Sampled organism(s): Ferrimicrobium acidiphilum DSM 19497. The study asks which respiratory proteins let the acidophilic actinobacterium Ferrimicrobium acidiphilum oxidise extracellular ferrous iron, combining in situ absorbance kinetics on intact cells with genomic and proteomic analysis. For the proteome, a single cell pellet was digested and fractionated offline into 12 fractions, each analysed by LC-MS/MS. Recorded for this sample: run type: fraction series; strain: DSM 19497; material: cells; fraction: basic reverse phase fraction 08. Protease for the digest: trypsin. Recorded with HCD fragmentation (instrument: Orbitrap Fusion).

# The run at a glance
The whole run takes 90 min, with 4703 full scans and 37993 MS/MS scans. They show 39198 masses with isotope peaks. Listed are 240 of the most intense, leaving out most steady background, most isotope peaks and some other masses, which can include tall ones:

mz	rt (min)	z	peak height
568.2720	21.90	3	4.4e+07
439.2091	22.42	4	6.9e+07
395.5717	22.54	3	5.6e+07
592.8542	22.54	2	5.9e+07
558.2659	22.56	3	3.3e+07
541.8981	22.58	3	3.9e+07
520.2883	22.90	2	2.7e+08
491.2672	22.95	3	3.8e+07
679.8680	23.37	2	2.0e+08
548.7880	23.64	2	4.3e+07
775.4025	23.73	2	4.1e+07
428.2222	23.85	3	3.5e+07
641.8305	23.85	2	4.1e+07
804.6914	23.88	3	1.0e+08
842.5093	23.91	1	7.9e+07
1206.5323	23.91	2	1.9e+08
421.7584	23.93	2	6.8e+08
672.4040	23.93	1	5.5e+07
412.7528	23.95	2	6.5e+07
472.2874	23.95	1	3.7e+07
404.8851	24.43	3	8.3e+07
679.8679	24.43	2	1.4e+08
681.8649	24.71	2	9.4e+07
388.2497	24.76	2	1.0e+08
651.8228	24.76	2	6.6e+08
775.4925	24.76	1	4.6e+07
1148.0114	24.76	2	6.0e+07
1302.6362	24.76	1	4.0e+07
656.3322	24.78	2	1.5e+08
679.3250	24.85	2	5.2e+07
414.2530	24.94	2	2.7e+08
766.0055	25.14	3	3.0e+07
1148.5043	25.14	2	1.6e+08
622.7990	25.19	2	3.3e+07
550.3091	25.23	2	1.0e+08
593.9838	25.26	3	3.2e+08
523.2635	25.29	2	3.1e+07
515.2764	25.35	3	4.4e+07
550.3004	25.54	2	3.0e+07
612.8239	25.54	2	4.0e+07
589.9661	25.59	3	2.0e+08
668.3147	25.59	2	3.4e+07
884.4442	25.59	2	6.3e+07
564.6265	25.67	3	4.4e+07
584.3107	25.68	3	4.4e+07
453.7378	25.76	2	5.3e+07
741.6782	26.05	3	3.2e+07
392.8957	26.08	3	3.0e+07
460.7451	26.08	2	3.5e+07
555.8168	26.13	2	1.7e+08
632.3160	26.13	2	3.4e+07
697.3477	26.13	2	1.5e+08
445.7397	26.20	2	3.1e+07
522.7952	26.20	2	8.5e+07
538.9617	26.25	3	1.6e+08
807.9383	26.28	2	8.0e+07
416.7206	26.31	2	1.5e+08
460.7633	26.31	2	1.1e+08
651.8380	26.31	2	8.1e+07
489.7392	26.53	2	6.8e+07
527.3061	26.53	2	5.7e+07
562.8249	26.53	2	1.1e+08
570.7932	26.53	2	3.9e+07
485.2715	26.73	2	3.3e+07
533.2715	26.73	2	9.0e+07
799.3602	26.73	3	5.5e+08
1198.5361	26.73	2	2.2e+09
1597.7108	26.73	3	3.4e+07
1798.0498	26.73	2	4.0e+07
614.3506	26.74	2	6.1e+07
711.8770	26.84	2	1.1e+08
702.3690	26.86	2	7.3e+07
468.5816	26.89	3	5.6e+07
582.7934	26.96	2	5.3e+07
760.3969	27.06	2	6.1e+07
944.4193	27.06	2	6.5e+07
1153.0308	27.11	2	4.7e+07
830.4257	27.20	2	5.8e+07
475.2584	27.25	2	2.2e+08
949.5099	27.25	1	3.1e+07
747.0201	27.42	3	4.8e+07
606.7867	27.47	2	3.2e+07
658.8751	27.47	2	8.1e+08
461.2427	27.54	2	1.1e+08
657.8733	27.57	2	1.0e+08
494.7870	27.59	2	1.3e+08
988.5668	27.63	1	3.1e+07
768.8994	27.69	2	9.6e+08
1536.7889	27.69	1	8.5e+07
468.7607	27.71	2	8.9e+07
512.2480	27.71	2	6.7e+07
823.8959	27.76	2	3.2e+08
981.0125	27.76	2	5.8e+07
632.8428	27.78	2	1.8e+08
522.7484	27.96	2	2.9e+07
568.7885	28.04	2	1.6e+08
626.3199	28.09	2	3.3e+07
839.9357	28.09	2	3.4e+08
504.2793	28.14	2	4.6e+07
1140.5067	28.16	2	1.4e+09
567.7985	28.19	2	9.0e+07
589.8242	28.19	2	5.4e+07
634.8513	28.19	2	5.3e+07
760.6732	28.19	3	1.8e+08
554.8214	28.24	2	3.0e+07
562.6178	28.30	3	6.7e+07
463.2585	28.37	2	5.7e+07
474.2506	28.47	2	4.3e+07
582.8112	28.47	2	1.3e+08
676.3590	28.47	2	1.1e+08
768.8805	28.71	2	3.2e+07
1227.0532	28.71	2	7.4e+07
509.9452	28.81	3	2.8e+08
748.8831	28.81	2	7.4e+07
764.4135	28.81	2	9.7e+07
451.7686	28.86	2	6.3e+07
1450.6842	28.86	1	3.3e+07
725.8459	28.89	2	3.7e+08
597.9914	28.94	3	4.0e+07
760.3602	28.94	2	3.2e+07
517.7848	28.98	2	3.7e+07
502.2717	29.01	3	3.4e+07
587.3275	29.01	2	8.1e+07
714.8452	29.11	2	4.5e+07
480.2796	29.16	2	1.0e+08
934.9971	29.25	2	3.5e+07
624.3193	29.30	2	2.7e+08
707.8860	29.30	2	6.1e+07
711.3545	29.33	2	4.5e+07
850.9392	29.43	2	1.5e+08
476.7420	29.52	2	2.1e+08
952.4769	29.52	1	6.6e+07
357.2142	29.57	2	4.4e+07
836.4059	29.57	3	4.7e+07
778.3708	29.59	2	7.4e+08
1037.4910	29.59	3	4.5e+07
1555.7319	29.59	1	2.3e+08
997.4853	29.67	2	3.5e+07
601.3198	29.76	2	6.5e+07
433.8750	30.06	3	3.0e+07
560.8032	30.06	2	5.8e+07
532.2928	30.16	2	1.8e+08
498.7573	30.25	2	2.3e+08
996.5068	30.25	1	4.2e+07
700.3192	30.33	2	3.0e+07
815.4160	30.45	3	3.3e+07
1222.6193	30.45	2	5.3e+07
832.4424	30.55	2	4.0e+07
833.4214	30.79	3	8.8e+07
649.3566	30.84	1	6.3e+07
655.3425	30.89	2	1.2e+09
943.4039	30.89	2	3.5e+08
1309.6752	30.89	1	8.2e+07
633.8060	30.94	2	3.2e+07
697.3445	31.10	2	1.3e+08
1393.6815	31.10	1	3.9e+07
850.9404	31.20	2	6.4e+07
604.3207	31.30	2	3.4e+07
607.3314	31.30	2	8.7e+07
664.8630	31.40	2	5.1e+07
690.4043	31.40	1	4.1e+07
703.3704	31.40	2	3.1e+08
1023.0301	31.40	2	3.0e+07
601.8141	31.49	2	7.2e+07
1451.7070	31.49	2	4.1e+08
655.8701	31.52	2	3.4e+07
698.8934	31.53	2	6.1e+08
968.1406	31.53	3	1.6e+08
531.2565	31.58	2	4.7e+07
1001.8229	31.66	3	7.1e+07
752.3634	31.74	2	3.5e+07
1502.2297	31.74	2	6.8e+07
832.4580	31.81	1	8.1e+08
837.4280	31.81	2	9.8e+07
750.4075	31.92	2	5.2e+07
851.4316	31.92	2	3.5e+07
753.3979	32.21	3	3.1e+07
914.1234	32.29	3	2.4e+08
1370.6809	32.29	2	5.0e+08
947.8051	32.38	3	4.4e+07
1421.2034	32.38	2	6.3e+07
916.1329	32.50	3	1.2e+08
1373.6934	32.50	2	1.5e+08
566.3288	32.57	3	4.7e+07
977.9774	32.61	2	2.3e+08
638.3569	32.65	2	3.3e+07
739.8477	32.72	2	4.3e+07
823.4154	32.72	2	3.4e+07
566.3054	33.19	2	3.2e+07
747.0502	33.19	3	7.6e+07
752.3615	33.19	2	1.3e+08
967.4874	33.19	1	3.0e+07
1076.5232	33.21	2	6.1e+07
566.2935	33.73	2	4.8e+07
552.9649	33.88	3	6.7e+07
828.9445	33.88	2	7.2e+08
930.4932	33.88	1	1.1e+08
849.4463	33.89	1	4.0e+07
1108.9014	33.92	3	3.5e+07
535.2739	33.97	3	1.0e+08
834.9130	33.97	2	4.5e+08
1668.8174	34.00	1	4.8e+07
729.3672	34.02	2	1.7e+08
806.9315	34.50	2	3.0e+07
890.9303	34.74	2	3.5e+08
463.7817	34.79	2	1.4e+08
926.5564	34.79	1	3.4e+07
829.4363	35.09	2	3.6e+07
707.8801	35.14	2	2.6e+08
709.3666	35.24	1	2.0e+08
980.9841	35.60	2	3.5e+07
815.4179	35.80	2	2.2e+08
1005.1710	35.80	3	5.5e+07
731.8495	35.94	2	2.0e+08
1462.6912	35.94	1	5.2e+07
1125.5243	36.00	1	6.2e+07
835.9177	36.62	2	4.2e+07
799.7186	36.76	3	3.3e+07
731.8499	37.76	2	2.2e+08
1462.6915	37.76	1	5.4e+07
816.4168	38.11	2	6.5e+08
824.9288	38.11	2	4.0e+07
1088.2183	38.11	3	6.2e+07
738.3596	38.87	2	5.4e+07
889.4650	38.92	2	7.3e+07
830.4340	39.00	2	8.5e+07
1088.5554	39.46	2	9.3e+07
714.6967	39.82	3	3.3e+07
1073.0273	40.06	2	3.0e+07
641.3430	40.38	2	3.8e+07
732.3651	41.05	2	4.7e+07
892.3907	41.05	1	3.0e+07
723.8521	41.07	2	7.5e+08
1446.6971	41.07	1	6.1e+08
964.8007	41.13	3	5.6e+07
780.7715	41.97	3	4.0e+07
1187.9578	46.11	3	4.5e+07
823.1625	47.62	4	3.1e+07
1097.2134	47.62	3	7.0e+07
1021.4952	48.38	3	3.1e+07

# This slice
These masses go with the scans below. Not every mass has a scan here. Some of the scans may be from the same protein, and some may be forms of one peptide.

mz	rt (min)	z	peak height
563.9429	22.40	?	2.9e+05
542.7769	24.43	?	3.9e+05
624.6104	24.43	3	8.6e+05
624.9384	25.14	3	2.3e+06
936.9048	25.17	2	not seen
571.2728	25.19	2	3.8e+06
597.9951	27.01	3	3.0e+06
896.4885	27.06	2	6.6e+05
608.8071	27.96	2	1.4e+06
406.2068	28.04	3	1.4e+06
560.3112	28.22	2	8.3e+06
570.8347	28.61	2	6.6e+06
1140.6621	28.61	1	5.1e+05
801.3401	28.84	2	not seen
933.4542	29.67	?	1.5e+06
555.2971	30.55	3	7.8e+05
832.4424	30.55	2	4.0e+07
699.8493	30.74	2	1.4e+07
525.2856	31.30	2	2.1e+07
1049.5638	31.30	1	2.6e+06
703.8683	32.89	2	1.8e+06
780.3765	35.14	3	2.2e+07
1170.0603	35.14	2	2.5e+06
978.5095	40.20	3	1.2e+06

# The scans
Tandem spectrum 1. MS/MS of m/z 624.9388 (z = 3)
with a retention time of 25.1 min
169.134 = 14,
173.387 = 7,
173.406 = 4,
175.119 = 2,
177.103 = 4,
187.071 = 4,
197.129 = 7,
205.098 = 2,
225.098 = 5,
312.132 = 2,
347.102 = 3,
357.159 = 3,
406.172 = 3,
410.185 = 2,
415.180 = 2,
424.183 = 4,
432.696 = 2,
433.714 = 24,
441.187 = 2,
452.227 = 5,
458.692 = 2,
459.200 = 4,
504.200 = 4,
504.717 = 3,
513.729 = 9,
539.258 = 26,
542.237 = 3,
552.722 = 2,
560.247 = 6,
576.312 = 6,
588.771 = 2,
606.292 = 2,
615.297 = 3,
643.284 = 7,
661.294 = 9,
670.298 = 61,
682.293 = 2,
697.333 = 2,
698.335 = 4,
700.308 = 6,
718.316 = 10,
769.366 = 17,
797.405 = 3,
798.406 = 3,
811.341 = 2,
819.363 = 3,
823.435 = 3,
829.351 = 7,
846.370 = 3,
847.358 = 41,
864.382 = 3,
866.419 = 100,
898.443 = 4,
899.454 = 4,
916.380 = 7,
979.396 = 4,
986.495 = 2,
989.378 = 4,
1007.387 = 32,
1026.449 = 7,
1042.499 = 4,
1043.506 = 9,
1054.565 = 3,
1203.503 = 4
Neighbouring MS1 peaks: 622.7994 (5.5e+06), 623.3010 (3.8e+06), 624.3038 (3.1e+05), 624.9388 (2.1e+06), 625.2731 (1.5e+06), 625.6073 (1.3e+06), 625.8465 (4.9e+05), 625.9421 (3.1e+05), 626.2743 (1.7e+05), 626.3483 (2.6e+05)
Marked peaks: 175.119 is y1 +R | 452.227 is y3 +YN | 539.258 is y4 +S | 670.298 is y5 +M | 769.366 is y6 +V | 866.419 is y7 +P | 433.714 is y7^2 | 1026.449 is y8 +C(cam) | 513.729 is y8^2 | 225.098 is b2 +SH | 312.132 is b3 +S | 459.200 is b4 +F | 560.247 is b5 +T | 661.294 is b6 +T | 718.316 is b7 +G | 847.358 is b8 +Q(deam) | 424.183 is b8^2 | 1007.387 is b9 +C(cam) | 504.200 is b9^2 | 552.722 is b10^2 +P | 1203.503 is b11 +V | 441.187 is b4-18 | 542.237 is b5-18 | 643.284 is b6-18 | 700.308 is b7-18 | 829.351 is b8-18 | 415.180 is b8-18^2 | 989.378 is b9-18 | 819.363 is a8 | 979.396 is a9 | 169.134 is internal PV-28 | 187.071 is internal GQ(deam) | 197.129 is internal PV | 347.102 is internal GQ(deam)C(cam) | 357.159 is internal C(cam)PV
Best match: SHSFTTGQ(deam)C(cam)PVMSYNR - high, 99%

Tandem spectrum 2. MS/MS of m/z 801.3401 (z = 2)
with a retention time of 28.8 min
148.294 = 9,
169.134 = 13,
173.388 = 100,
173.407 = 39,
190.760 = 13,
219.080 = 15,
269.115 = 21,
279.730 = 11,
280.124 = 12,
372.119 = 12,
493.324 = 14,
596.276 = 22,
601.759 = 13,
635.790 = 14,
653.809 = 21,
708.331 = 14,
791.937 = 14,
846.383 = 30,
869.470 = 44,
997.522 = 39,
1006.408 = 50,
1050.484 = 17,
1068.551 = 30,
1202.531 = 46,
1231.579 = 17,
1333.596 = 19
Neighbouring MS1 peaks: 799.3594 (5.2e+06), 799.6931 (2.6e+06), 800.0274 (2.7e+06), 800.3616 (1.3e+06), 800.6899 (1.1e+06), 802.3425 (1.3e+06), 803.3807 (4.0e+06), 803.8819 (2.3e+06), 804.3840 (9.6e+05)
Marked peaks: 269.115 is y2 +SY | 596.276 is y5 +PVM | 846.383 is b8 | 1006.408 is b9 +C(cam) | 1202.531 is b11 +PV | 601.759 is b11^2
Best match: SHSFTTGQC(cam)PVMSY - fairly high, 85%

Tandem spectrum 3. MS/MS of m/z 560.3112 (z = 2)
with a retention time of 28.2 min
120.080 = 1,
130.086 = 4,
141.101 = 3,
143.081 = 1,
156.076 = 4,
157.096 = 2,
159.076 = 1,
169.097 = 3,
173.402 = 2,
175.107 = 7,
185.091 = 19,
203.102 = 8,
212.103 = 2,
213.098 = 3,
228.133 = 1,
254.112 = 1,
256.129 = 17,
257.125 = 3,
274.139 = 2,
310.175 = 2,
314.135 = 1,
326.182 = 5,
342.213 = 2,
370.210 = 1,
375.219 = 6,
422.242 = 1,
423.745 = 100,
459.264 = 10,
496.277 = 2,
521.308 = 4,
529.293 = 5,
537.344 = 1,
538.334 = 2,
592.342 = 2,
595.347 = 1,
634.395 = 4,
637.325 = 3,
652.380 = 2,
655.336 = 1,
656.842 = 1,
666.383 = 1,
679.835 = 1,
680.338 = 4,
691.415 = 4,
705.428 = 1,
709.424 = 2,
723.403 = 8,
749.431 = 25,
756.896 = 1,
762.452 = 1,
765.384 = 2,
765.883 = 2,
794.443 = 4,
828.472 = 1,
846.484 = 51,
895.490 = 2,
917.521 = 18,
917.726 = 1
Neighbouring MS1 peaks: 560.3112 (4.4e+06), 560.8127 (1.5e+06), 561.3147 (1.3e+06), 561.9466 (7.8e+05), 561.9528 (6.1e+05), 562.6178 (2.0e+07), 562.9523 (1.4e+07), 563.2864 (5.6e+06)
Marked peaks: 156.076 is y1 +H | 213.098 is y2 +G | 326.182 is y3 +L | 538.334 is y5 +LV | 652.380 is y6 +N | 749.431 is y7 +P | 375.219 is y7^2 | 846.484 is y8 +P | 423.745 is y8^2 | 917.521 is y9 +A | 459.264 is y9^2 | 203.102 is b2 +TT | 274.139 is b3 +A | 794.443 is b8 | 185.091 is b2-18 | 256.129 is b3-18 | 175.107 is a2 | 141.101 is internal AP-28 | 169.097 is internal AP | 212.103 is internal PN | 228.133 is internal NL | 422.242 is internal PPNL | 521.308 is internal PPNLV | 634.395 is internal PPNLVL
Best match: TTAPPNLVLGH - high, 99%

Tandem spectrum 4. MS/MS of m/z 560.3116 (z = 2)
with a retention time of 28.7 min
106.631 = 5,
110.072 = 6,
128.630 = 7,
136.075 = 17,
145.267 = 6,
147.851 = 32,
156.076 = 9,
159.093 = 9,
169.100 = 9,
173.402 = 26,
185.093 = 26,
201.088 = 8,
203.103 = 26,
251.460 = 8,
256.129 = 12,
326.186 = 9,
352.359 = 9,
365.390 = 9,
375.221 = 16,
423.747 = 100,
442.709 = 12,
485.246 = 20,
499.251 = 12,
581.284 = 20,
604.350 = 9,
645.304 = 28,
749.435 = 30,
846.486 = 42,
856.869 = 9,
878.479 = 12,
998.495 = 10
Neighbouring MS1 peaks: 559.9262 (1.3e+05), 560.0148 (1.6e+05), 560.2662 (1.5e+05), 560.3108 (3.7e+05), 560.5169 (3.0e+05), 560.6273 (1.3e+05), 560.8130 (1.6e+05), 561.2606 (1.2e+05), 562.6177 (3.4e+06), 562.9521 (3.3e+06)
The same precursor as scan 3 and at about the same time. Shared peaks include scan 3's b2, y1, y3, y7, y7^2, y8 and y8^2.
Marked peaks: 156.076 is y1 +H | 326.186 is y3 +LG | 749.435 is y7 | 375.221 is y7^2 | 846.486 is y8 +P | 423.747 is y8^2 | 203.103 is b2 +TT | 185.093 is b2-18 | 256.129 is b3-18 | 169.100 is internal AP | 110.072 is imm H
Best match: TTAPPNLVLGH - high, 99%

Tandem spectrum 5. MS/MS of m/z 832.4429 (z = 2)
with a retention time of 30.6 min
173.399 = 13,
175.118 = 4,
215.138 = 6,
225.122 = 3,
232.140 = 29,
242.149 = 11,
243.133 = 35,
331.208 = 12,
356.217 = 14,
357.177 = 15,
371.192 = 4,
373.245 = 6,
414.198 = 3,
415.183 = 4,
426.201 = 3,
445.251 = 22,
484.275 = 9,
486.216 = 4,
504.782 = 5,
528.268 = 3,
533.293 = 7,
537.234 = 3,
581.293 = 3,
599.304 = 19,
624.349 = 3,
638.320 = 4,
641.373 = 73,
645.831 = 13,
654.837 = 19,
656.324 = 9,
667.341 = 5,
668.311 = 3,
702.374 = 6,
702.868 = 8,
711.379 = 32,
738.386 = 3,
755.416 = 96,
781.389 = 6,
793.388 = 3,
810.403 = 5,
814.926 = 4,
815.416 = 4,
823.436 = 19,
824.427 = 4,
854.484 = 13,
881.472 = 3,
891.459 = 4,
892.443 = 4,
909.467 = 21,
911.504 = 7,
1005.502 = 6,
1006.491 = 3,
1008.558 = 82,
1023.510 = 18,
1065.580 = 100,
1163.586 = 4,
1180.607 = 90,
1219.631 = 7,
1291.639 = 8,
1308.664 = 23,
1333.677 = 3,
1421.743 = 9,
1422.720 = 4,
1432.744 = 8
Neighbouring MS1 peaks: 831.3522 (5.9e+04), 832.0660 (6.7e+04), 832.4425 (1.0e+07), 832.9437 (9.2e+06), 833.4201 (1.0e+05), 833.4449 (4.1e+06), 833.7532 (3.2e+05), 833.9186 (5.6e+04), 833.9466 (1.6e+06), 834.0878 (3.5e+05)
Marked peaks: 175.118 is y1 +R | 232.140 is y2 +G | 331.208 is y3 +V | 445.251 is y4 +N | 641.373 is y6 +PV | 755.416 is y7 +N | 854.484 is y8 +V | 911.504 is y9 +G | 1008.558 is y10 +P | 504.782 is y10^2 | 1065.580 is y11 +G | 533.293 is y11^2 | 1180.607 is y12 +D | 1308.664 is y13 +Q | 654.837 is y13^2 | 1421.743 is y14 +L | 711.379 is y14^2 | 243.133 is b2 +LE | 356.217 is b3 +L | 484.275 is b4 +Q | 599.304 is b5 +D | 656.324 is b6 +G | 810.403 is b8 +PG | 909.467 is b9 +V | 1023.510 is b10 +N | 1219.631 is b12 +PV | 1333.677 is b13 +N | 1432.744 is b14 +V | 624.349 is y6-17 | 738.386 is y7-17 | 1163.586 is y12-17 | 1291.639 is y13-17 | 645.831 is y13-18^2 | 702.374 is y14-18^2 | 702.868 is y14-17^2 | 225.122 is b2-18 | 581.293 is b5-18 | 638.320 is b6-18 | 891.459 is b9-18 | 892.443 is b9-17 | 1005.502 is b10-18 | 1006.491 is b10-17 | 215.138 is a2 | 881.472 is a9 | 823.436 is p-18^2 | 242.149 is internal LQ | 357.177 is internal LQD | 371.192 is internal ELQ | 414.198 is internal LQDG | 486.216 is internal ELQD
Best match: LELQDGPGVNPVNVGR - high, 99%

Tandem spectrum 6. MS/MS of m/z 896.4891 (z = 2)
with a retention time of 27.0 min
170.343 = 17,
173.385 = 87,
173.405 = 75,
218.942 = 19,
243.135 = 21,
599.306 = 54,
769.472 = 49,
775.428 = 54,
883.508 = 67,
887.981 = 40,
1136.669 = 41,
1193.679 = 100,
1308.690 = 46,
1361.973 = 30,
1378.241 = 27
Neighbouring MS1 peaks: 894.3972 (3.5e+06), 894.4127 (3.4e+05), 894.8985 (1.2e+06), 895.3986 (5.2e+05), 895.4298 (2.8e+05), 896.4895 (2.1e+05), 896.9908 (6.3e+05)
Against scan 5, this peptide measures about 128.09 Da heavier. Shared peaks include scan 5's b2 and b5. Moved by the same mass, divided by the ion's charge: scan 5's y6 to 769.472 (y7 here), y7 to 883.508 (y8 here), y10 to 1136.669 (y11 here), y11 to 1193.679 (y12 here), y14^2 to 775.428 (y15^2 here).
Marked peaks: 769.472 is y7 | 883.508 is y8 +N | 1136.669 is y11 +PGV | 1193.679 is y12 +G | 775.428 is y15^2 +LQD | 243.135 is b2 +LE | 599.306 is b5 +LQD | 887.981 is p-17^2
Best match: LELQDGPGVNPVNVGRK - fairly high, 90%

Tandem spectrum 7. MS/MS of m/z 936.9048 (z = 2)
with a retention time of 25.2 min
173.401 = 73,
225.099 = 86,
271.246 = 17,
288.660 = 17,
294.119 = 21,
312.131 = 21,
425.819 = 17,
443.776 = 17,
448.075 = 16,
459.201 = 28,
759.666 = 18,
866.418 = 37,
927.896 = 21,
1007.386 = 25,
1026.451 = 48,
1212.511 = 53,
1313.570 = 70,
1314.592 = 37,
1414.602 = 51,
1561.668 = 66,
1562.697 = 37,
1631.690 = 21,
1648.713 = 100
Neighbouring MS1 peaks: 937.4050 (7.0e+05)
The same neutral mass as scan 1, in a different charge state and at about the same time. Shared peaks include scan 1's b2, b3, b4, b9, y7 and y8.
Marked peaks: 866.418 is y7 | 1026.451 is y8 +C(cam) | 1212.511 is y10 +GQ(deam) | 1313.570 is y11 +T | 1414.602 is y12 +T | 1561.668 is y13 +F | 1648.713 is y14 +S | 225.099 is b2 +SH | 312.131 is b3 +S | 459.201 is b4 +F | 1007.386 is b9 | 1631.690 is y14-17 | 294.119 is b3-18 | 927.896 is p-18^2
Best match: SHSFTTGQ(deam)C(cam)PVMSYNR - fairly high, 85%

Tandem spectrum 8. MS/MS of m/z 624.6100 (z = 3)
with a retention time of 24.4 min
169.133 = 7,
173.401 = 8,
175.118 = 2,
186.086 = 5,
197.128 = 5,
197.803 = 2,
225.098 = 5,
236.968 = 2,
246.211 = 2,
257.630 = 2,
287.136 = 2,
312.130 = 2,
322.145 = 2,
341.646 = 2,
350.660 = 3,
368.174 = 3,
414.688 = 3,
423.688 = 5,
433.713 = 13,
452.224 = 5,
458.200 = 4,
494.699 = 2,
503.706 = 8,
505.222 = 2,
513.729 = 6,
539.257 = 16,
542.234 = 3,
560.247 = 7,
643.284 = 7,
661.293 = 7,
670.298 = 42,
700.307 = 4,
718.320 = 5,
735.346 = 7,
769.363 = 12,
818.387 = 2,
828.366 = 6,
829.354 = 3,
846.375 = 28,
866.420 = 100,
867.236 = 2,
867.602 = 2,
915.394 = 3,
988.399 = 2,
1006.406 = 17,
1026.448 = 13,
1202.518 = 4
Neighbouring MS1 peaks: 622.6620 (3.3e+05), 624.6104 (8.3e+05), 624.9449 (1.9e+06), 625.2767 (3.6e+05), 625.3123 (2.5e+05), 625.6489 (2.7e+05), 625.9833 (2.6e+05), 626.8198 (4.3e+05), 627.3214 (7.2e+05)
Against scan 1, the neutral mass is about 0.99 Da lighter. Recurring here: scan 1's y3, y4, y5, y6, y7, y7^2, y8 and y8^2. Shifted by that mass, divided by the ion's charge: that scan's b8 to 846.375, b8^2 to 423.688, b9 to 1006.406, b9^2 to 503.706, b11 to 1202.518.
Marked peaks: 175.118 is y1 +R | 452.224 is y3 +YN | 539.257 is y4 +S | 670.298 is y5 +M | 769.363 is y6 +V | 866.420 is y7 +P | 433.713 is y7^2 | 1026.448 is y8 +C(cam) | 513.729 is y8^2 | 225.098 is b2 +SH | 312.130 is b3 +S | 560.247 is b5 +FT | 661.293 is b6 +T | 718.320 is b7 +G | 846.375 is b8 +Q | 423.688 is b8^2 | 1006.406 is b9 +C(cam) | 503.706 is b9^2 | 1202.518 is b11 +PV | 542.234 is b5-18 | 643.284 is b6-18 | 322.145 is b6-18^2 | 700.307 is b7-18 | 350.660 is b7-18^2 | 828.366 is b8-18 | 829.354 is b8-17 | 414.688 is b8-18^2 | 988.399 is b9-18 | 494.699 is b9-18^2 | 169.133 is internal PV-28 | 186.086 is internal GQ | 197.128 is internal PV | 287.136 is internal TGQ
Best match: SHSFTTGQC(cam)PVMSYNR - high, 99%

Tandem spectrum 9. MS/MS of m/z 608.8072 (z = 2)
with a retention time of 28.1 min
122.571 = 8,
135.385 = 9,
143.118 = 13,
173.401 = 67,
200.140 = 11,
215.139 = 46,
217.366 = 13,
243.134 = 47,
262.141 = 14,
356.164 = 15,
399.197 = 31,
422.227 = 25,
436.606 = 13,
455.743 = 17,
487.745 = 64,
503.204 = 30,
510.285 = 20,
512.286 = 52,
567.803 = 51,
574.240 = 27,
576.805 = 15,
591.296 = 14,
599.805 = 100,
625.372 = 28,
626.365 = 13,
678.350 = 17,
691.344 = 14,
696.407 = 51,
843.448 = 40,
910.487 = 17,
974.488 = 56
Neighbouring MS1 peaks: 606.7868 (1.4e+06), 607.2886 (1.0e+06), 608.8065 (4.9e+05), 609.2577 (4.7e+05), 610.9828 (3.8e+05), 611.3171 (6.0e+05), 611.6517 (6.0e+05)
Marked peaks: 262.141 is y2 +DK | 399.197 is y3 +H | 512.286 is y4 +L | 625.372 is y5 +I | 696.407 is y6 +A | 843.448 is y7 +M(ox) | 422.227 is y7^2 | 974.488 is y8 +M | 487.745 is y8^2 | 243.134 is b2 +EL | 910.487 is y8-64 | 356.164 is b3-18 | 503.204 is b4-18 | 574.240 is b5-18 | 215.139 is a2 | 599.805 is p-18^2
Best match: ELMM(ox)AILHDK - high, 99%

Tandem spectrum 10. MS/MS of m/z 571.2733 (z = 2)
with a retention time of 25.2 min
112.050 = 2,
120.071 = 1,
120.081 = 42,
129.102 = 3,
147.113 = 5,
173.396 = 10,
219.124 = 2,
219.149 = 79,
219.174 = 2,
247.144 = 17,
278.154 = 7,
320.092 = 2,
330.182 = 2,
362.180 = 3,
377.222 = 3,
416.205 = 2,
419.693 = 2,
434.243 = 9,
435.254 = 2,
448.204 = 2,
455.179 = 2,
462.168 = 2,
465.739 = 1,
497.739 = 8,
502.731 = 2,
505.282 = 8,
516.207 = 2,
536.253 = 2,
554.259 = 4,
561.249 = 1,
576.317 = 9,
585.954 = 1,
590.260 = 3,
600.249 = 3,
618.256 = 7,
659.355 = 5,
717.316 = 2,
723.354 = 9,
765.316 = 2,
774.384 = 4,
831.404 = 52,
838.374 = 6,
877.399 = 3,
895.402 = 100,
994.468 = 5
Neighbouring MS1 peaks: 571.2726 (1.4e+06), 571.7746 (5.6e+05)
Marked peaks: 147.113 is y1 +K | 278.154 is y2 +M | 377.222 is y3 +V | 434.243 is y4 +G | 505.282 is y5 +A | 576.317 is y6 +A | 723.354 is y7 +M(ox) | 362.180 is y7^2 | 838.374 is y8 +D | 419.693 is y8^2 | 895.402 is y9 +G | 448.204 is y9^2 | 994.468 is y10 +V | 497.739 is y10^2 | 247.144 is b2 +FV | 129.102 is y1-18 | 659.355 is y7-64 | 330.182 is y7-64^2 | 774.384 is y8-64 | 831.404 is y9-64 | 877.399 is y9-18 | 416.205 is y9-64^2 | 465.739 is y10-64^2 | 219.149 is a2 | 320.092 is internal GDM(ox) | 120.081 is imm F
Best match: FVGDM(ox)AAGVMK - high, 99%

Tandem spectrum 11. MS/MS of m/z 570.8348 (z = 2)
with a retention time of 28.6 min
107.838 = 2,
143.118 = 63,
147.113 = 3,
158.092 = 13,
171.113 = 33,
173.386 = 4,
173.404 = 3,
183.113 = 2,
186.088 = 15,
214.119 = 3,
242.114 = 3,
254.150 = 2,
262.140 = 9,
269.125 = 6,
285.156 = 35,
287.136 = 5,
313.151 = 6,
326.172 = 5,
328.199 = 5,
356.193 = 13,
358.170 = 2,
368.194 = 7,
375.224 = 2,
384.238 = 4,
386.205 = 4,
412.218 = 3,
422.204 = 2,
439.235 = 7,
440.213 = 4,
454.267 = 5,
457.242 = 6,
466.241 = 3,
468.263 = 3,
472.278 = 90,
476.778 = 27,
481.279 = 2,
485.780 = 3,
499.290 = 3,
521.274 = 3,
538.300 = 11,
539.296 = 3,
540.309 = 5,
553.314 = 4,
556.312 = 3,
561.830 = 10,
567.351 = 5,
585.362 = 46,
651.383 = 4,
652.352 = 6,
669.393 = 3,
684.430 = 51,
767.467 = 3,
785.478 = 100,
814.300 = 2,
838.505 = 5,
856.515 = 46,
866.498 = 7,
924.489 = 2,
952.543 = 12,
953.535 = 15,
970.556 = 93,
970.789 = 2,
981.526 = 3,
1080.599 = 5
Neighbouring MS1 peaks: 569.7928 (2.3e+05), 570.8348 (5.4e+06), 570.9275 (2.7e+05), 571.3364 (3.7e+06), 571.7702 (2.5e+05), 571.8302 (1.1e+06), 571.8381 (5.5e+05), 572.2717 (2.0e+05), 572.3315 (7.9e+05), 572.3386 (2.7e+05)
Marked peaks: 147.113 is y1 +K | 262.140 is y2 +D | 375.224 is y3 +L | 472.278 is y4 +P | 585.362 is y5 +L | 684.430 is y6 +V | 785.478 is y7 +T | 856.515 is y8 +A | 970.556 is y9 +N | 485.780 is y9^2 | 171.113 is b2 +AV | 285.156 is b3 +N | 356.193 is b4 +A | 457.242 is b5 +T | 556.312 is b6 +V | 669.393 is b7 +L | 454.267 is y4-18 | 567.351 is y5-18 | 767.467 is y7-18 | 384.238 is y7-18^2 | 838.505 is y8-18 | 952.543 is y9-18 | 953.535 is y9-17 | 476.778 is y9-18^2 | 439.235 is b5-18 | 440.213 is b5-17 | 538.300 is b6-18 | 651.383 is b7-18 | 143.118 is a2 | 328.199 is a4 | 561.830 is p-18^2 | 158.092 is internal NA-28 | 186.088 is internal NA | 214.119 is internal VN | 269.125 is internal NAT-18 | 287.136 is internal NAT | 326.172 is internal PLD | 386.205 is internal VNAT
Best match: AVNATVLPLDK - high, 99%

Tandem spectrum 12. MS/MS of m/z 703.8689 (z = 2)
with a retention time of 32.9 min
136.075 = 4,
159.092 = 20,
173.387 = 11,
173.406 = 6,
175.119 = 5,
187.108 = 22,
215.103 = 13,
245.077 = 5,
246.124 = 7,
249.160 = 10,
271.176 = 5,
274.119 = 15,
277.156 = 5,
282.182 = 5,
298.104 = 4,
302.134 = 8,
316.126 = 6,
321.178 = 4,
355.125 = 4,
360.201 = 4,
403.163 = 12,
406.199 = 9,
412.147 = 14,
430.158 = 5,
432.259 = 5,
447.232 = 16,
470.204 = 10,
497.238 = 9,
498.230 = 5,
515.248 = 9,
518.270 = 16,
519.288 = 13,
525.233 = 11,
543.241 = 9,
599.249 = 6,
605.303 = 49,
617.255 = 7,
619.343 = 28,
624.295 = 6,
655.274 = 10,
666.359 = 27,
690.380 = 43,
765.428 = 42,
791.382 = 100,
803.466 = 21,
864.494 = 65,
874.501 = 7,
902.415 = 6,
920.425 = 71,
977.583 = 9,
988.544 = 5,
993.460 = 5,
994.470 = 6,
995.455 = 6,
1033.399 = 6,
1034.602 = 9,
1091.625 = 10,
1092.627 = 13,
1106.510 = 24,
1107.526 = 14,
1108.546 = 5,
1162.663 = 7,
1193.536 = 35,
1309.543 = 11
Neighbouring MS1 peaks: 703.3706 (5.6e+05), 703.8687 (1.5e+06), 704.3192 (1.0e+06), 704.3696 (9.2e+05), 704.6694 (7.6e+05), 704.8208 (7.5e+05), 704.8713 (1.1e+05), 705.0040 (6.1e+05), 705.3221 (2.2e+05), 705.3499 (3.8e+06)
Marked peaks: 175.119 is y1 +R | 432.259 is y4 +GTV | 519.288 is y5 +S | 666.359 is y6 +F | 765.428 is y7 +V | 864.494 is y8 +V | 977.583 is y9 +I | 1034.602 is y10 +G | 1091.625 is y11 +G | 1162.663 is y12 +A | 245.077 is b2 +Q(deam)D | 430.158 is b5 +AGG | 543.241 is b6 +I | 298.104 is b3-18 | 355.125 is b4-18 | 412.147 is b5-18 | 525.233 is b6-18 | 624.295 is b7-18 | 515.248 is a6 | 1092.627 is y11 iso1
Best match: Q(deam)DAGGIVVFSGTVR - high, 99%

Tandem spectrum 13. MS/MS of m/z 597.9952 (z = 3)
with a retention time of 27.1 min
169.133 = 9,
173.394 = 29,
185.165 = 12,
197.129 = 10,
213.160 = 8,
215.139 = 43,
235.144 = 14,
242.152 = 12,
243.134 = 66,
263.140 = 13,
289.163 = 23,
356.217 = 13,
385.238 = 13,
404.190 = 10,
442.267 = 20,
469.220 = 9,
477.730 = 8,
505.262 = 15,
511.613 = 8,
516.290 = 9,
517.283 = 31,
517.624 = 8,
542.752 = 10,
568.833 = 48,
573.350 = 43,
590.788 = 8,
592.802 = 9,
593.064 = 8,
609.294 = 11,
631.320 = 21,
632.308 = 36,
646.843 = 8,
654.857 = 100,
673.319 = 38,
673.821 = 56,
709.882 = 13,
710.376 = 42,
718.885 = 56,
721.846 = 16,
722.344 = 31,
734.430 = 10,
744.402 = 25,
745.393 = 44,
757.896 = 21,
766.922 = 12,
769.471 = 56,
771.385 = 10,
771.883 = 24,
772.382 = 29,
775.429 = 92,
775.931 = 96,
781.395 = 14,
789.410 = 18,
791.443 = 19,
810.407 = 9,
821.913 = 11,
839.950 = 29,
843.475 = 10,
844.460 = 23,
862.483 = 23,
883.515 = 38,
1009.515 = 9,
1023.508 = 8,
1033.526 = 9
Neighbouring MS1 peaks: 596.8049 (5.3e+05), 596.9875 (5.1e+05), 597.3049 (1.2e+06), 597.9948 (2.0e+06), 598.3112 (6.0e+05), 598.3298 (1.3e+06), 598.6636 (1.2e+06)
Same neutral mass as scan 6, in a different charge state and at about the same time. Shared peaks include that scan's b2, y7, y8 and y15^2.
Marked peaks: 573.350 is y5 | 769.471 is y7 +PV | 385.238 is y7^2 | 883.515 is y8 +N | 442.267 is y8^2 | 568.833 is y11^2 +PGV | 654.857 is y13^2 +DG | 718.885 is y14^2 +Q | 775.429 is y15^2 +L | 839.950 is y16^2 +E | 243.134 is b2 +LE | 356.217 is b3 +L | 810.407 is b8 | 1023.508 is b10 +VN | 709.882 is y14-18^2 | 710.376 is y14-17^2 | 766.922 is y15-17^2 | 215.139 is a2 | 169.133 is internal PV-28 | 197.129 is internal PV | 242.152 is internal LQ | 775.931 is y15^2 iso1
Best match: LELQDGPGVNPVNVGRK - high, 99%

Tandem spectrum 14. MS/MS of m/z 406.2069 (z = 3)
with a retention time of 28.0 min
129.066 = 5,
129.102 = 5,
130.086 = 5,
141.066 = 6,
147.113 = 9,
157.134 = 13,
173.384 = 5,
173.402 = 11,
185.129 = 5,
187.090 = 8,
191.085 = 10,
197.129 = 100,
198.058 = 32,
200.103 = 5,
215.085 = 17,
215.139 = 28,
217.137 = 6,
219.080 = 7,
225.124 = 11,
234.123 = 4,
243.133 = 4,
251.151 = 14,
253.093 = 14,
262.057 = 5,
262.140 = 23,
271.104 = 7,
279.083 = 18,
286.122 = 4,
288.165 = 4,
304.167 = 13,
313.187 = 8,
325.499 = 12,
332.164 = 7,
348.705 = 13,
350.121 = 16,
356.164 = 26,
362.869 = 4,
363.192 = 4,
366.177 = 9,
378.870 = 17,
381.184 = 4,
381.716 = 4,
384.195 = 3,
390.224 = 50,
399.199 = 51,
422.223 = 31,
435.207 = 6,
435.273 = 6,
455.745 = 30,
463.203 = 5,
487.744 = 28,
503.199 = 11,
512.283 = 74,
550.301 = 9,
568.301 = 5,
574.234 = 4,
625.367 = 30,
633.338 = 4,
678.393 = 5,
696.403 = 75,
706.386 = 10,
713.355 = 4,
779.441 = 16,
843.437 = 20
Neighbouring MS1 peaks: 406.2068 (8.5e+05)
The same neutral mass as scan 9, at another charge and at about the same time. Shared peaks include scan 9's y2, y3, y4, y5, y6, y7, y7^2 and y8^2.
Marked peaks: 147.113 is y1 +K | 262.140 is y2 +D | 399.199 is y3 +H | 200.103 is y3^2 | 512.283 is y4 +L | 625.367 is y5 +I | 313.187 is y5^2 | 696.403 is y6 +A | 348.705 is y6^2 | 843.437 is y7 +M(ox) | 422.223 is y7^2 | 487.744 is y8^2 +M | 325.499 is y8^3 | 363.192 is y9^3 +L | 243.133 is b2 +EL | 129.102 is y1-18 | 130.086 is y1-17 | 381.184 is y3-18 | 678.393 is y6-18 | 779.441 is y7-64 | 390.224 is y7-64^2 | 455.745 is y8-64^2 | 225.124 is b2-18 | 356.164 is b3-18 | 503.199 is b4-18 | 574.234 is b5-18 | 215.139 is a2 | 157.134 is internal AI-28 | 185.129 is internal AI | 191.085 is internal M(ox)A-28 | 219.080 is internal M(ox)A | 251.151 is internal LH | 253.093 is internal HD | 279.083 is internal MM(ox) | 332.164 is internal M(ox)AI | 350.121 is internal MM(ox)A | 366.177 is internal LHD | 435.273 is internal AILH | 463.203 is internal LMM(ox)A
Best match: ELMM(ox)AILHDK - high, 99%

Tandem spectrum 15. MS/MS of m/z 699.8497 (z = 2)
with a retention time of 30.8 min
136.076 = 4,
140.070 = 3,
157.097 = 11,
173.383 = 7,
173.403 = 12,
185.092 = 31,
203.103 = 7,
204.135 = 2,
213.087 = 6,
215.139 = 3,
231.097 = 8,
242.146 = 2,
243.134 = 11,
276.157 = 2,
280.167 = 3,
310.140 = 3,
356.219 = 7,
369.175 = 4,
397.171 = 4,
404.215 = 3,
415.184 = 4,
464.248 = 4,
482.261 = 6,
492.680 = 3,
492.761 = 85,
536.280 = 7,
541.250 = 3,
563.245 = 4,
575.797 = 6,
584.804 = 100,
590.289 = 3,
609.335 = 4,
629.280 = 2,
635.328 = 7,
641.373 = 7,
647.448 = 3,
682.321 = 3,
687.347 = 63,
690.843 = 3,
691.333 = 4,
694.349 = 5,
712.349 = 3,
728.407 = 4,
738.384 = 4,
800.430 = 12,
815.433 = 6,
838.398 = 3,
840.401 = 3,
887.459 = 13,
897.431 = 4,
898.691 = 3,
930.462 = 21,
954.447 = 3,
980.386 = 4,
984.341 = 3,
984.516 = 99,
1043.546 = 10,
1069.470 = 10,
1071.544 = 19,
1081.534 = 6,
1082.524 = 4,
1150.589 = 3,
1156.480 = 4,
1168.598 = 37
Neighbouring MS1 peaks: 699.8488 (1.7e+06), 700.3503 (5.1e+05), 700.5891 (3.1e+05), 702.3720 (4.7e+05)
Marked peaks: 276.157 is y2 +EK | 404.215 is y3 +Q | 590.289 is y4 +W | 687.347 is y5 +P | 800.430 is y6 +L | 887.459 is y7 +S | 984.516 is y8 +P | 492.761 is y8^2 | 1071.544 is y9 +S | 536.280 is y9^2 | 1168.598 is y10 +P | 584.804 is y10^2 | 635.328 is y11^2 +T | 231.097 is b2 +ET | 415.184 is b4 +PS | 712.349 is b7 +PSL | 1150.589 is y10-18 | 575.797 is y10-18^2 | 213.087 is b2-18 | 310.140 is b3-18 | 397.171 is b4-18 | 694.349 is b7-18 | 203.103 is a2 | 690.843 is p-18^2 | 691.333 is p-17^2 | 157.097 is internal PS-28 | 185.092 is internal PS | 369.175 is internal PSPS | 482.261 is internal PSPSL
Best match: ETPSPSLPWQEK - high, 99%

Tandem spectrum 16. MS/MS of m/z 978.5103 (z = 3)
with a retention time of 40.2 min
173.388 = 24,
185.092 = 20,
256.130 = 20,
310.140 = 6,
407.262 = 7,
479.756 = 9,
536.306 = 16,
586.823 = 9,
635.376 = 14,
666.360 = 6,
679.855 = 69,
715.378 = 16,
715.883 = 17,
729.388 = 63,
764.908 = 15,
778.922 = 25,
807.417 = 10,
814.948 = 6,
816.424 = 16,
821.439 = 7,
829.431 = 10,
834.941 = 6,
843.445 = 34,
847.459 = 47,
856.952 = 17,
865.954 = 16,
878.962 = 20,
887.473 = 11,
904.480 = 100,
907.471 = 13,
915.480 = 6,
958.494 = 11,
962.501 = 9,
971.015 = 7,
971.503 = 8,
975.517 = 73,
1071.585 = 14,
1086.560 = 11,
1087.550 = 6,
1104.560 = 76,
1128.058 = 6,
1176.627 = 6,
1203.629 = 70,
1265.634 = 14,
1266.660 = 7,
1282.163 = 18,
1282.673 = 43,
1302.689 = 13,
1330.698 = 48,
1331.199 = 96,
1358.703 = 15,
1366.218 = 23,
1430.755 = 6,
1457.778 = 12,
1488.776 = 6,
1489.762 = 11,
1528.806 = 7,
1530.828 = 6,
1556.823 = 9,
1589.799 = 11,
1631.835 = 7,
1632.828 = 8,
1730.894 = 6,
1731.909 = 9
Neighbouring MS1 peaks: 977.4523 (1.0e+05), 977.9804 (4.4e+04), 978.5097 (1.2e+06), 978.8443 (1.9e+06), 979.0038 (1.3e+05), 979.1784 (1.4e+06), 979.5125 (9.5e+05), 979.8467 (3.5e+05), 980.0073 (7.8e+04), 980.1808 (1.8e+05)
Relative to scan 3, this peptide measures about 1813.90 Da heavier. Moved by the same mass, divided by the ion's charge: that scan's y7^2 to 1282.163 (y24^2 here), y8^2 to 1330.698 (y25^2 here), y9^2 to 1366.218 (y26^2 here).
Marked peaks: 407.262 is y3 +FIK | 536.306 is y4 +E | 635.376 is y5 +V | 847.459 is y7 +PD | 904.480 is y8 +G | 975.517 is y9 +A | 1104.560 is y10 +E | 1203.629 is y11 +V | 1302.689 is y12 +V | 1488.776 is y14 +GE | 1589.799 is y15 +T | 1282.163 is y24^2 | 1330.698 is y25^2 +P | 887.473 is y25^3 | 1366.218 is y26^2 +A | 1631.835 is b16 | 816.424 is b16^2 | 1730.894 is b17 +V | 865.954 is b17^2 | 915.480 is b18^2 +V | 829.431 is y7-18 | 958.494 is y9-17 | 479.756 is y9-17^2 | 1086.560 is y10-18 | 1087.550 is y10-17 | 843.445 is y16-17^2 | 907.471 is y17-18^2 | 185.092 is b2-18 | 256.130 is b3-18 | 807.417 is b16-18^2 | 856.952 is b17-18^2 | 971.015 is b19-18^2 | 971.503 is b19-17^2 | 310.140 is internal PPN(deam) | 1282.673 is y24^2 iso1 | 1331.199 is y25^2 iso1 | 1632.828 is b16 iso1 | 1731.909 is b17 iso1
Best match: TTAPPN(deam)LVLGHEITGEVVEAGPDVEFIK - medium, 65%

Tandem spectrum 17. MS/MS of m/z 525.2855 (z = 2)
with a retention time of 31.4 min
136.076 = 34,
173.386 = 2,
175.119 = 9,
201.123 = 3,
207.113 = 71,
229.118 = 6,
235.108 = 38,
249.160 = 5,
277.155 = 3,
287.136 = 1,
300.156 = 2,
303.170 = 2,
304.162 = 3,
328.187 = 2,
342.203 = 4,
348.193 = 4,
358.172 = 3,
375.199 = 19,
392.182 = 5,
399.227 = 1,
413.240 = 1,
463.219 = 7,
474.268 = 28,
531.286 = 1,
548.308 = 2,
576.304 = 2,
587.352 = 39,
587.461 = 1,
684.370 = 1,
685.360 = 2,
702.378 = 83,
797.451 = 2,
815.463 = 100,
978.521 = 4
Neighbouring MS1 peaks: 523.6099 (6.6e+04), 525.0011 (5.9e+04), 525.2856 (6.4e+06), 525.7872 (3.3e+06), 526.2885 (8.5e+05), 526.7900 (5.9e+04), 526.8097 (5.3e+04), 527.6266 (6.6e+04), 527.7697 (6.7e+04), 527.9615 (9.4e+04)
Marked peaks: 175.119 is y1 +R | 304.162 is y2 +E | 375.199 is y3 +A | 474.268 is y4 +V | 587.352 is y5 +L | 702.378 is y6 +D | 815.463 is y7 +L | 978.521 is y8 +Y | 235.108 is b2 +AY | 348.193 is b3 +L | 463.219 is b4 +D | 576.304 is b5 +L | 287.136 is y2-17 | 358.172 is y3-17 | 684.370 is y6-18 | 797.451 is y7-18 | 399.227 is y7-18^2 | 207.113 is a2 | 548.308 is a5 | 201.123 is internal LD-28 | 229.118 is internal LD | 249.160 is internal YL-28 | 277.155 is internal YL | 300.156 is internal VAE | 328.187 is internal DLV | 342.203 is internal LDL | 392.182 is internal YLD | 413.240 is internal LVAE | 136.076 is imm Y
Best match: AYLDLVAER - high, 99%

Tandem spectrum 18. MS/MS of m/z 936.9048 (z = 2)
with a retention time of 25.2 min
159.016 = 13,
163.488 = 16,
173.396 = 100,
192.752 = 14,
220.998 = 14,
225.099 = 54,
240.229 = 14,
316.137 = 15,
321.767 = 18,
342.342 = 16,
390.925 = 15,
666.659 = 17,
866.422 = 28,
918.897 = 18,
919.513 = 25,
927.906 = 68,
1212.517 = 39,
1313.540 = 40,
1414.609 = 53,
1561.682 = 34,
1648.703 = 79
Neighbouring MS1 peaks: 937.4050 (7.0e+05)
The same precursor as scan 7 and at about the same time. Shared peaks include that scan's b2, y7, y10, y12, y13 and y14.
Marked peaks: 866.422 is y7 | 1212.517 is y10 +GQ(deam)C(cam) | 1414.609 is y12 +TT | 1561.682 is y13 +F | 1648.703 is y14 +S | 225.099 is b2 +SH | 927.906 is p-18^2
Best match: SHSFTTGQ(deam)C(cam)PVMSYNR - fairly high, 85%

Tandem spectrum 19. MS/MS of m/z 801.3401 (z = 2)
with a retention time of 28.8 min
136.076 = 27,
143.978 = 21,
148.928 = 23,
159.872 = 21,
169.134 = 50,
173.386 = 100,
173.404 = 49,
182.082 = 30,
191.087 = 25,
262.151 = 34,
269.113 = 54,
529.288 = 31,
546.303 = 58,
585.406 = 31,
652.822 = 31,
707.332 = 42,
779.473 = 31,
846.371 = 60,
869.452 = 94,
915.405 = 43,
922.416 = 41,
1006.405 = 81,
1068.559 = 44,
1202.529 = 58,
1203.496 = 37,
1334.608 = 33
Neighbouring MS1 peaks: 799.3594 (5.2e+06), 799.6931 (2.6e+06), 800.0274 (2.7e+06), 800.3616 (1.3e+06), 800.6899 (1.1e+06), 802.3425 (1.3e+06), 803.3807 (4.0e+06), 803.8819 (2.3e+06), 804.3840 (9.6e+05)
Same precursor as scan 2 and at about the same time. Shared peaks include scan 2's b8, b9, b11 and y2.
Marked peaks: 182.082 is y1 +Y | 269.113 is y2 +S | 846.371 is b8 | 1006.405 is b9 +C(cam) | 1202.529 is b11 +PV | 136.076 is imm Y
Best match: SHSFTTGQC(cam)PVMSY - fairly high, 90%

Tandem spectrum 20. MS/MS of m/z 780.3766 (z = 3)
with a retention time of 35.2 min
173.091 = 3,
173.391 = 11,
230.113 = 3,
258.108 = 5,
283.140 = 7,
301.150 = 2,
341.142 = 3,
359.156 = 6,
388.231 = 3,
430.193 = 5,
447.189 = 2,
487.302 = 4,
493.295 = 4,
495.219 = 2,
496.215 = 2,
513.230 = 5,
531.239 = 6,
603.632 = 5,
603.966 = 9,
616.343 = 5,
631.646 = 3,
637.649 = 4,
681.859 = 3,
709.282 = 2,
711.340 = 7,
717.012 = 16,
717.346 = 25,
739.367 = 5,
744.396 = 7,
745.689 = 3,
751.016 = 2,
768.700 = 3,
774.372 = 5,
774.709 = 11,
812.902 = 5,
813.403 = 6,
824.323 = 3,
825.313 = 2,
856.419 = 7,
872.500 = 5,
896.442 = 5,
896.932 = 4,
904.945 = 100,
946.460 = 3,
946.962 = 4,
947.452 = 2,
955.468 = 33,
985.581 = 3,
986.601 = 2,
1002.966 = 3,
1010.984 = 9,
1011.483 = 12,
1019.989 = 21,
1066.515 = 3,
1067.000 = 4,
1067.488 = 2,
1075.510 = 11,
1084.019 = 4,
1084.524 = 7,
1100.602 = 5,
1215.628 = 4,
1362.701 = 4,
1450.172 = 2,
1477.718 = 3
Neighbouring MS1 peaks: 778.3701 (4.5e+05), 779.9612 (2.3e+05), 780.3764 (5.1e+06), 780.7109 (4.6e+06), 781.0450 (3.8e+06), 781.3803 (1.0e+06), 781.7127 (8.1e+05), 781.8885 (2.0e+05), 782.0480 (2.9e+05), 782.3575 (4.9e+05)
Marked peaks: 388.231 is y3 +VNR | 487.302 is y4 +V | 616.343 is y5 +E | 744.396 is y6 +Q | 872.500 is y7 +K | 985.581 is y8 +L | 493.295 is y8^2 | 1100.602 is y9 +D | 1215.628 is y10 +D | 1362.701 is y11 +F | 681.859 is y11^2 | 1477.718 is y12 +D | 739.367 is y12^2 | 812.902 is y13^2 +F | 856.419 is y14^2 +S | 904.945 is y15^2 +P | 955.468 is y16^2 +T | 1019.989 is y17^2 +E | 1084.019 is y18^2 +Q | 173.091 is b2 +AT | 301.150 is b3 +Q | 430.193 is b4 +E | 531.239 is b5 +T | 896.442 is y15-17^2 | 946.460 is y16-18^2 | 946.962 is y16-17^2 | 1010.984 is y17-18^2 | 1011.483 is y17-17^2 | 1075.510 is y18-17^2 | 283.140 is b3-18 | 513.230 is b5-18 | 774.372 is p-18^3 | 774.709 is p-17^3 | 230.113 is internal TQ | 258.108 is internal QE | 359.156 is internal TQE | 447.189 is internal PSFD | 709.282 is internal PSFDFD | 813.403 is y13^2 iso1 | 1084.524 is y18^2 iso1
Best match: ATQETPSFDFDDLKQEVVNR - high, 99%

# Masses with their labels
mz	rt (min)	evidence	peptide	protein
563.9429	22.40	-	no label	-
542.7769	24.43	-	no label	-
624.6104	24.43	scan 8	SHSFTTGQC(cam)PVMSYNR	fdhA
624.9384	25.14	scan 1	SHSFTTGQ(deam)C(cam)PVMSYNR	fdhA
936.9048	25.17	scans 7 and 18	SHSFTTGQ(deam)C(cam)PVMSYNR	fdhA
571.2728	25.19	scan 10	FVGDM(ox)AAGVMK	Uncharacterized protein (A0A0D8FY44)
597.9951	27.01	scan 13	LELQDGPGVNPVNVGRK	fdhA
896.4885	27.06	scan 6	LELQDGPGVNPVNVGRK	fdhA
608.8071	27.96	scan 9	ELMM(ox)AILHDK	fdhA
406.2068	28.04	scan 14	ELMM(ox)AILHDK	fdhA
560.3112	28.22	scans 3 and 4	TTAPPNLVLGH	fdhA
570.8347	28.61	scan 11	AVNATVLPLDK	fdhA
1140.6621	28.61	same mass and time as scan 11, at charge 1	AVNATVLPLDK	fdhA
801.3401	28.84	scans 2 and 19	SHSFTTGQC(cam)PVMSY	fdhA
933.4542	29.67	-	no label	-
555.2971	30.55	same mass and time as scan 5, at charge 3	LELQDGPGVNPVNVGR	fdhA
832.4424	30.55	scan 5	LELQDGPGVNPVNVGR	fdhA
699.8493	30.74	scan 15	ETPSPSLPWQEK	moaE1
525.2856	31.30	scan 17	AYLDLVAER	moaE1
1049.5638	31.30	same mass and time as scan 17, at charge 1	AYLDLVAER	moaE1
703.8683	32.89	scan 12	Q(deam)DAGGIVVFSGTVR	moaE1
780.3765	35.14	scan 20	ATQETPSFDFDDLKQEVVNR	Uncharacterized protein (A0A0D8FY44)
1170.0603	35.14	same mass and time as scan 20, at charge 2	ATQETPSFDFDDLKQEVVNR	Uncharacterized protein (A0A0D8FY44)
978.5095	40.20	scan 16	TTAPPN(deam)LVLGHEITGEVVEAGPDVEFIK (uncertain)	fdhA, if the peptide is right

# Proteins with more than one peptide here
- Scans 1, 2, 3, 4, 5, 6, 7, 8, 9, 11, 13, 14, 18 and 19: 7 peptides of Glutathione-independent formaldehyde dehydrogenase (fdhA, A0A0D8FW21). These scans cover residues 25-41, 67-77, 338-363 and 369-379 of its 405 residues. Scan 16 may belong here too.
- Scans 10 and 20: 2 peptides of Uncharacterized protein (FEAC_02510, A0A0D8FY44). These scans cover residues 2-21 and 57-67 of its 188 residues.
- Scans 12, 15 and 17: 3 peptides of Molybdopterin synthase catalytic subunit 1 (moaE1, A0A0D8FUN6). These scans cover residues 2-13, 38-51 and 67-75 of its 169 residues.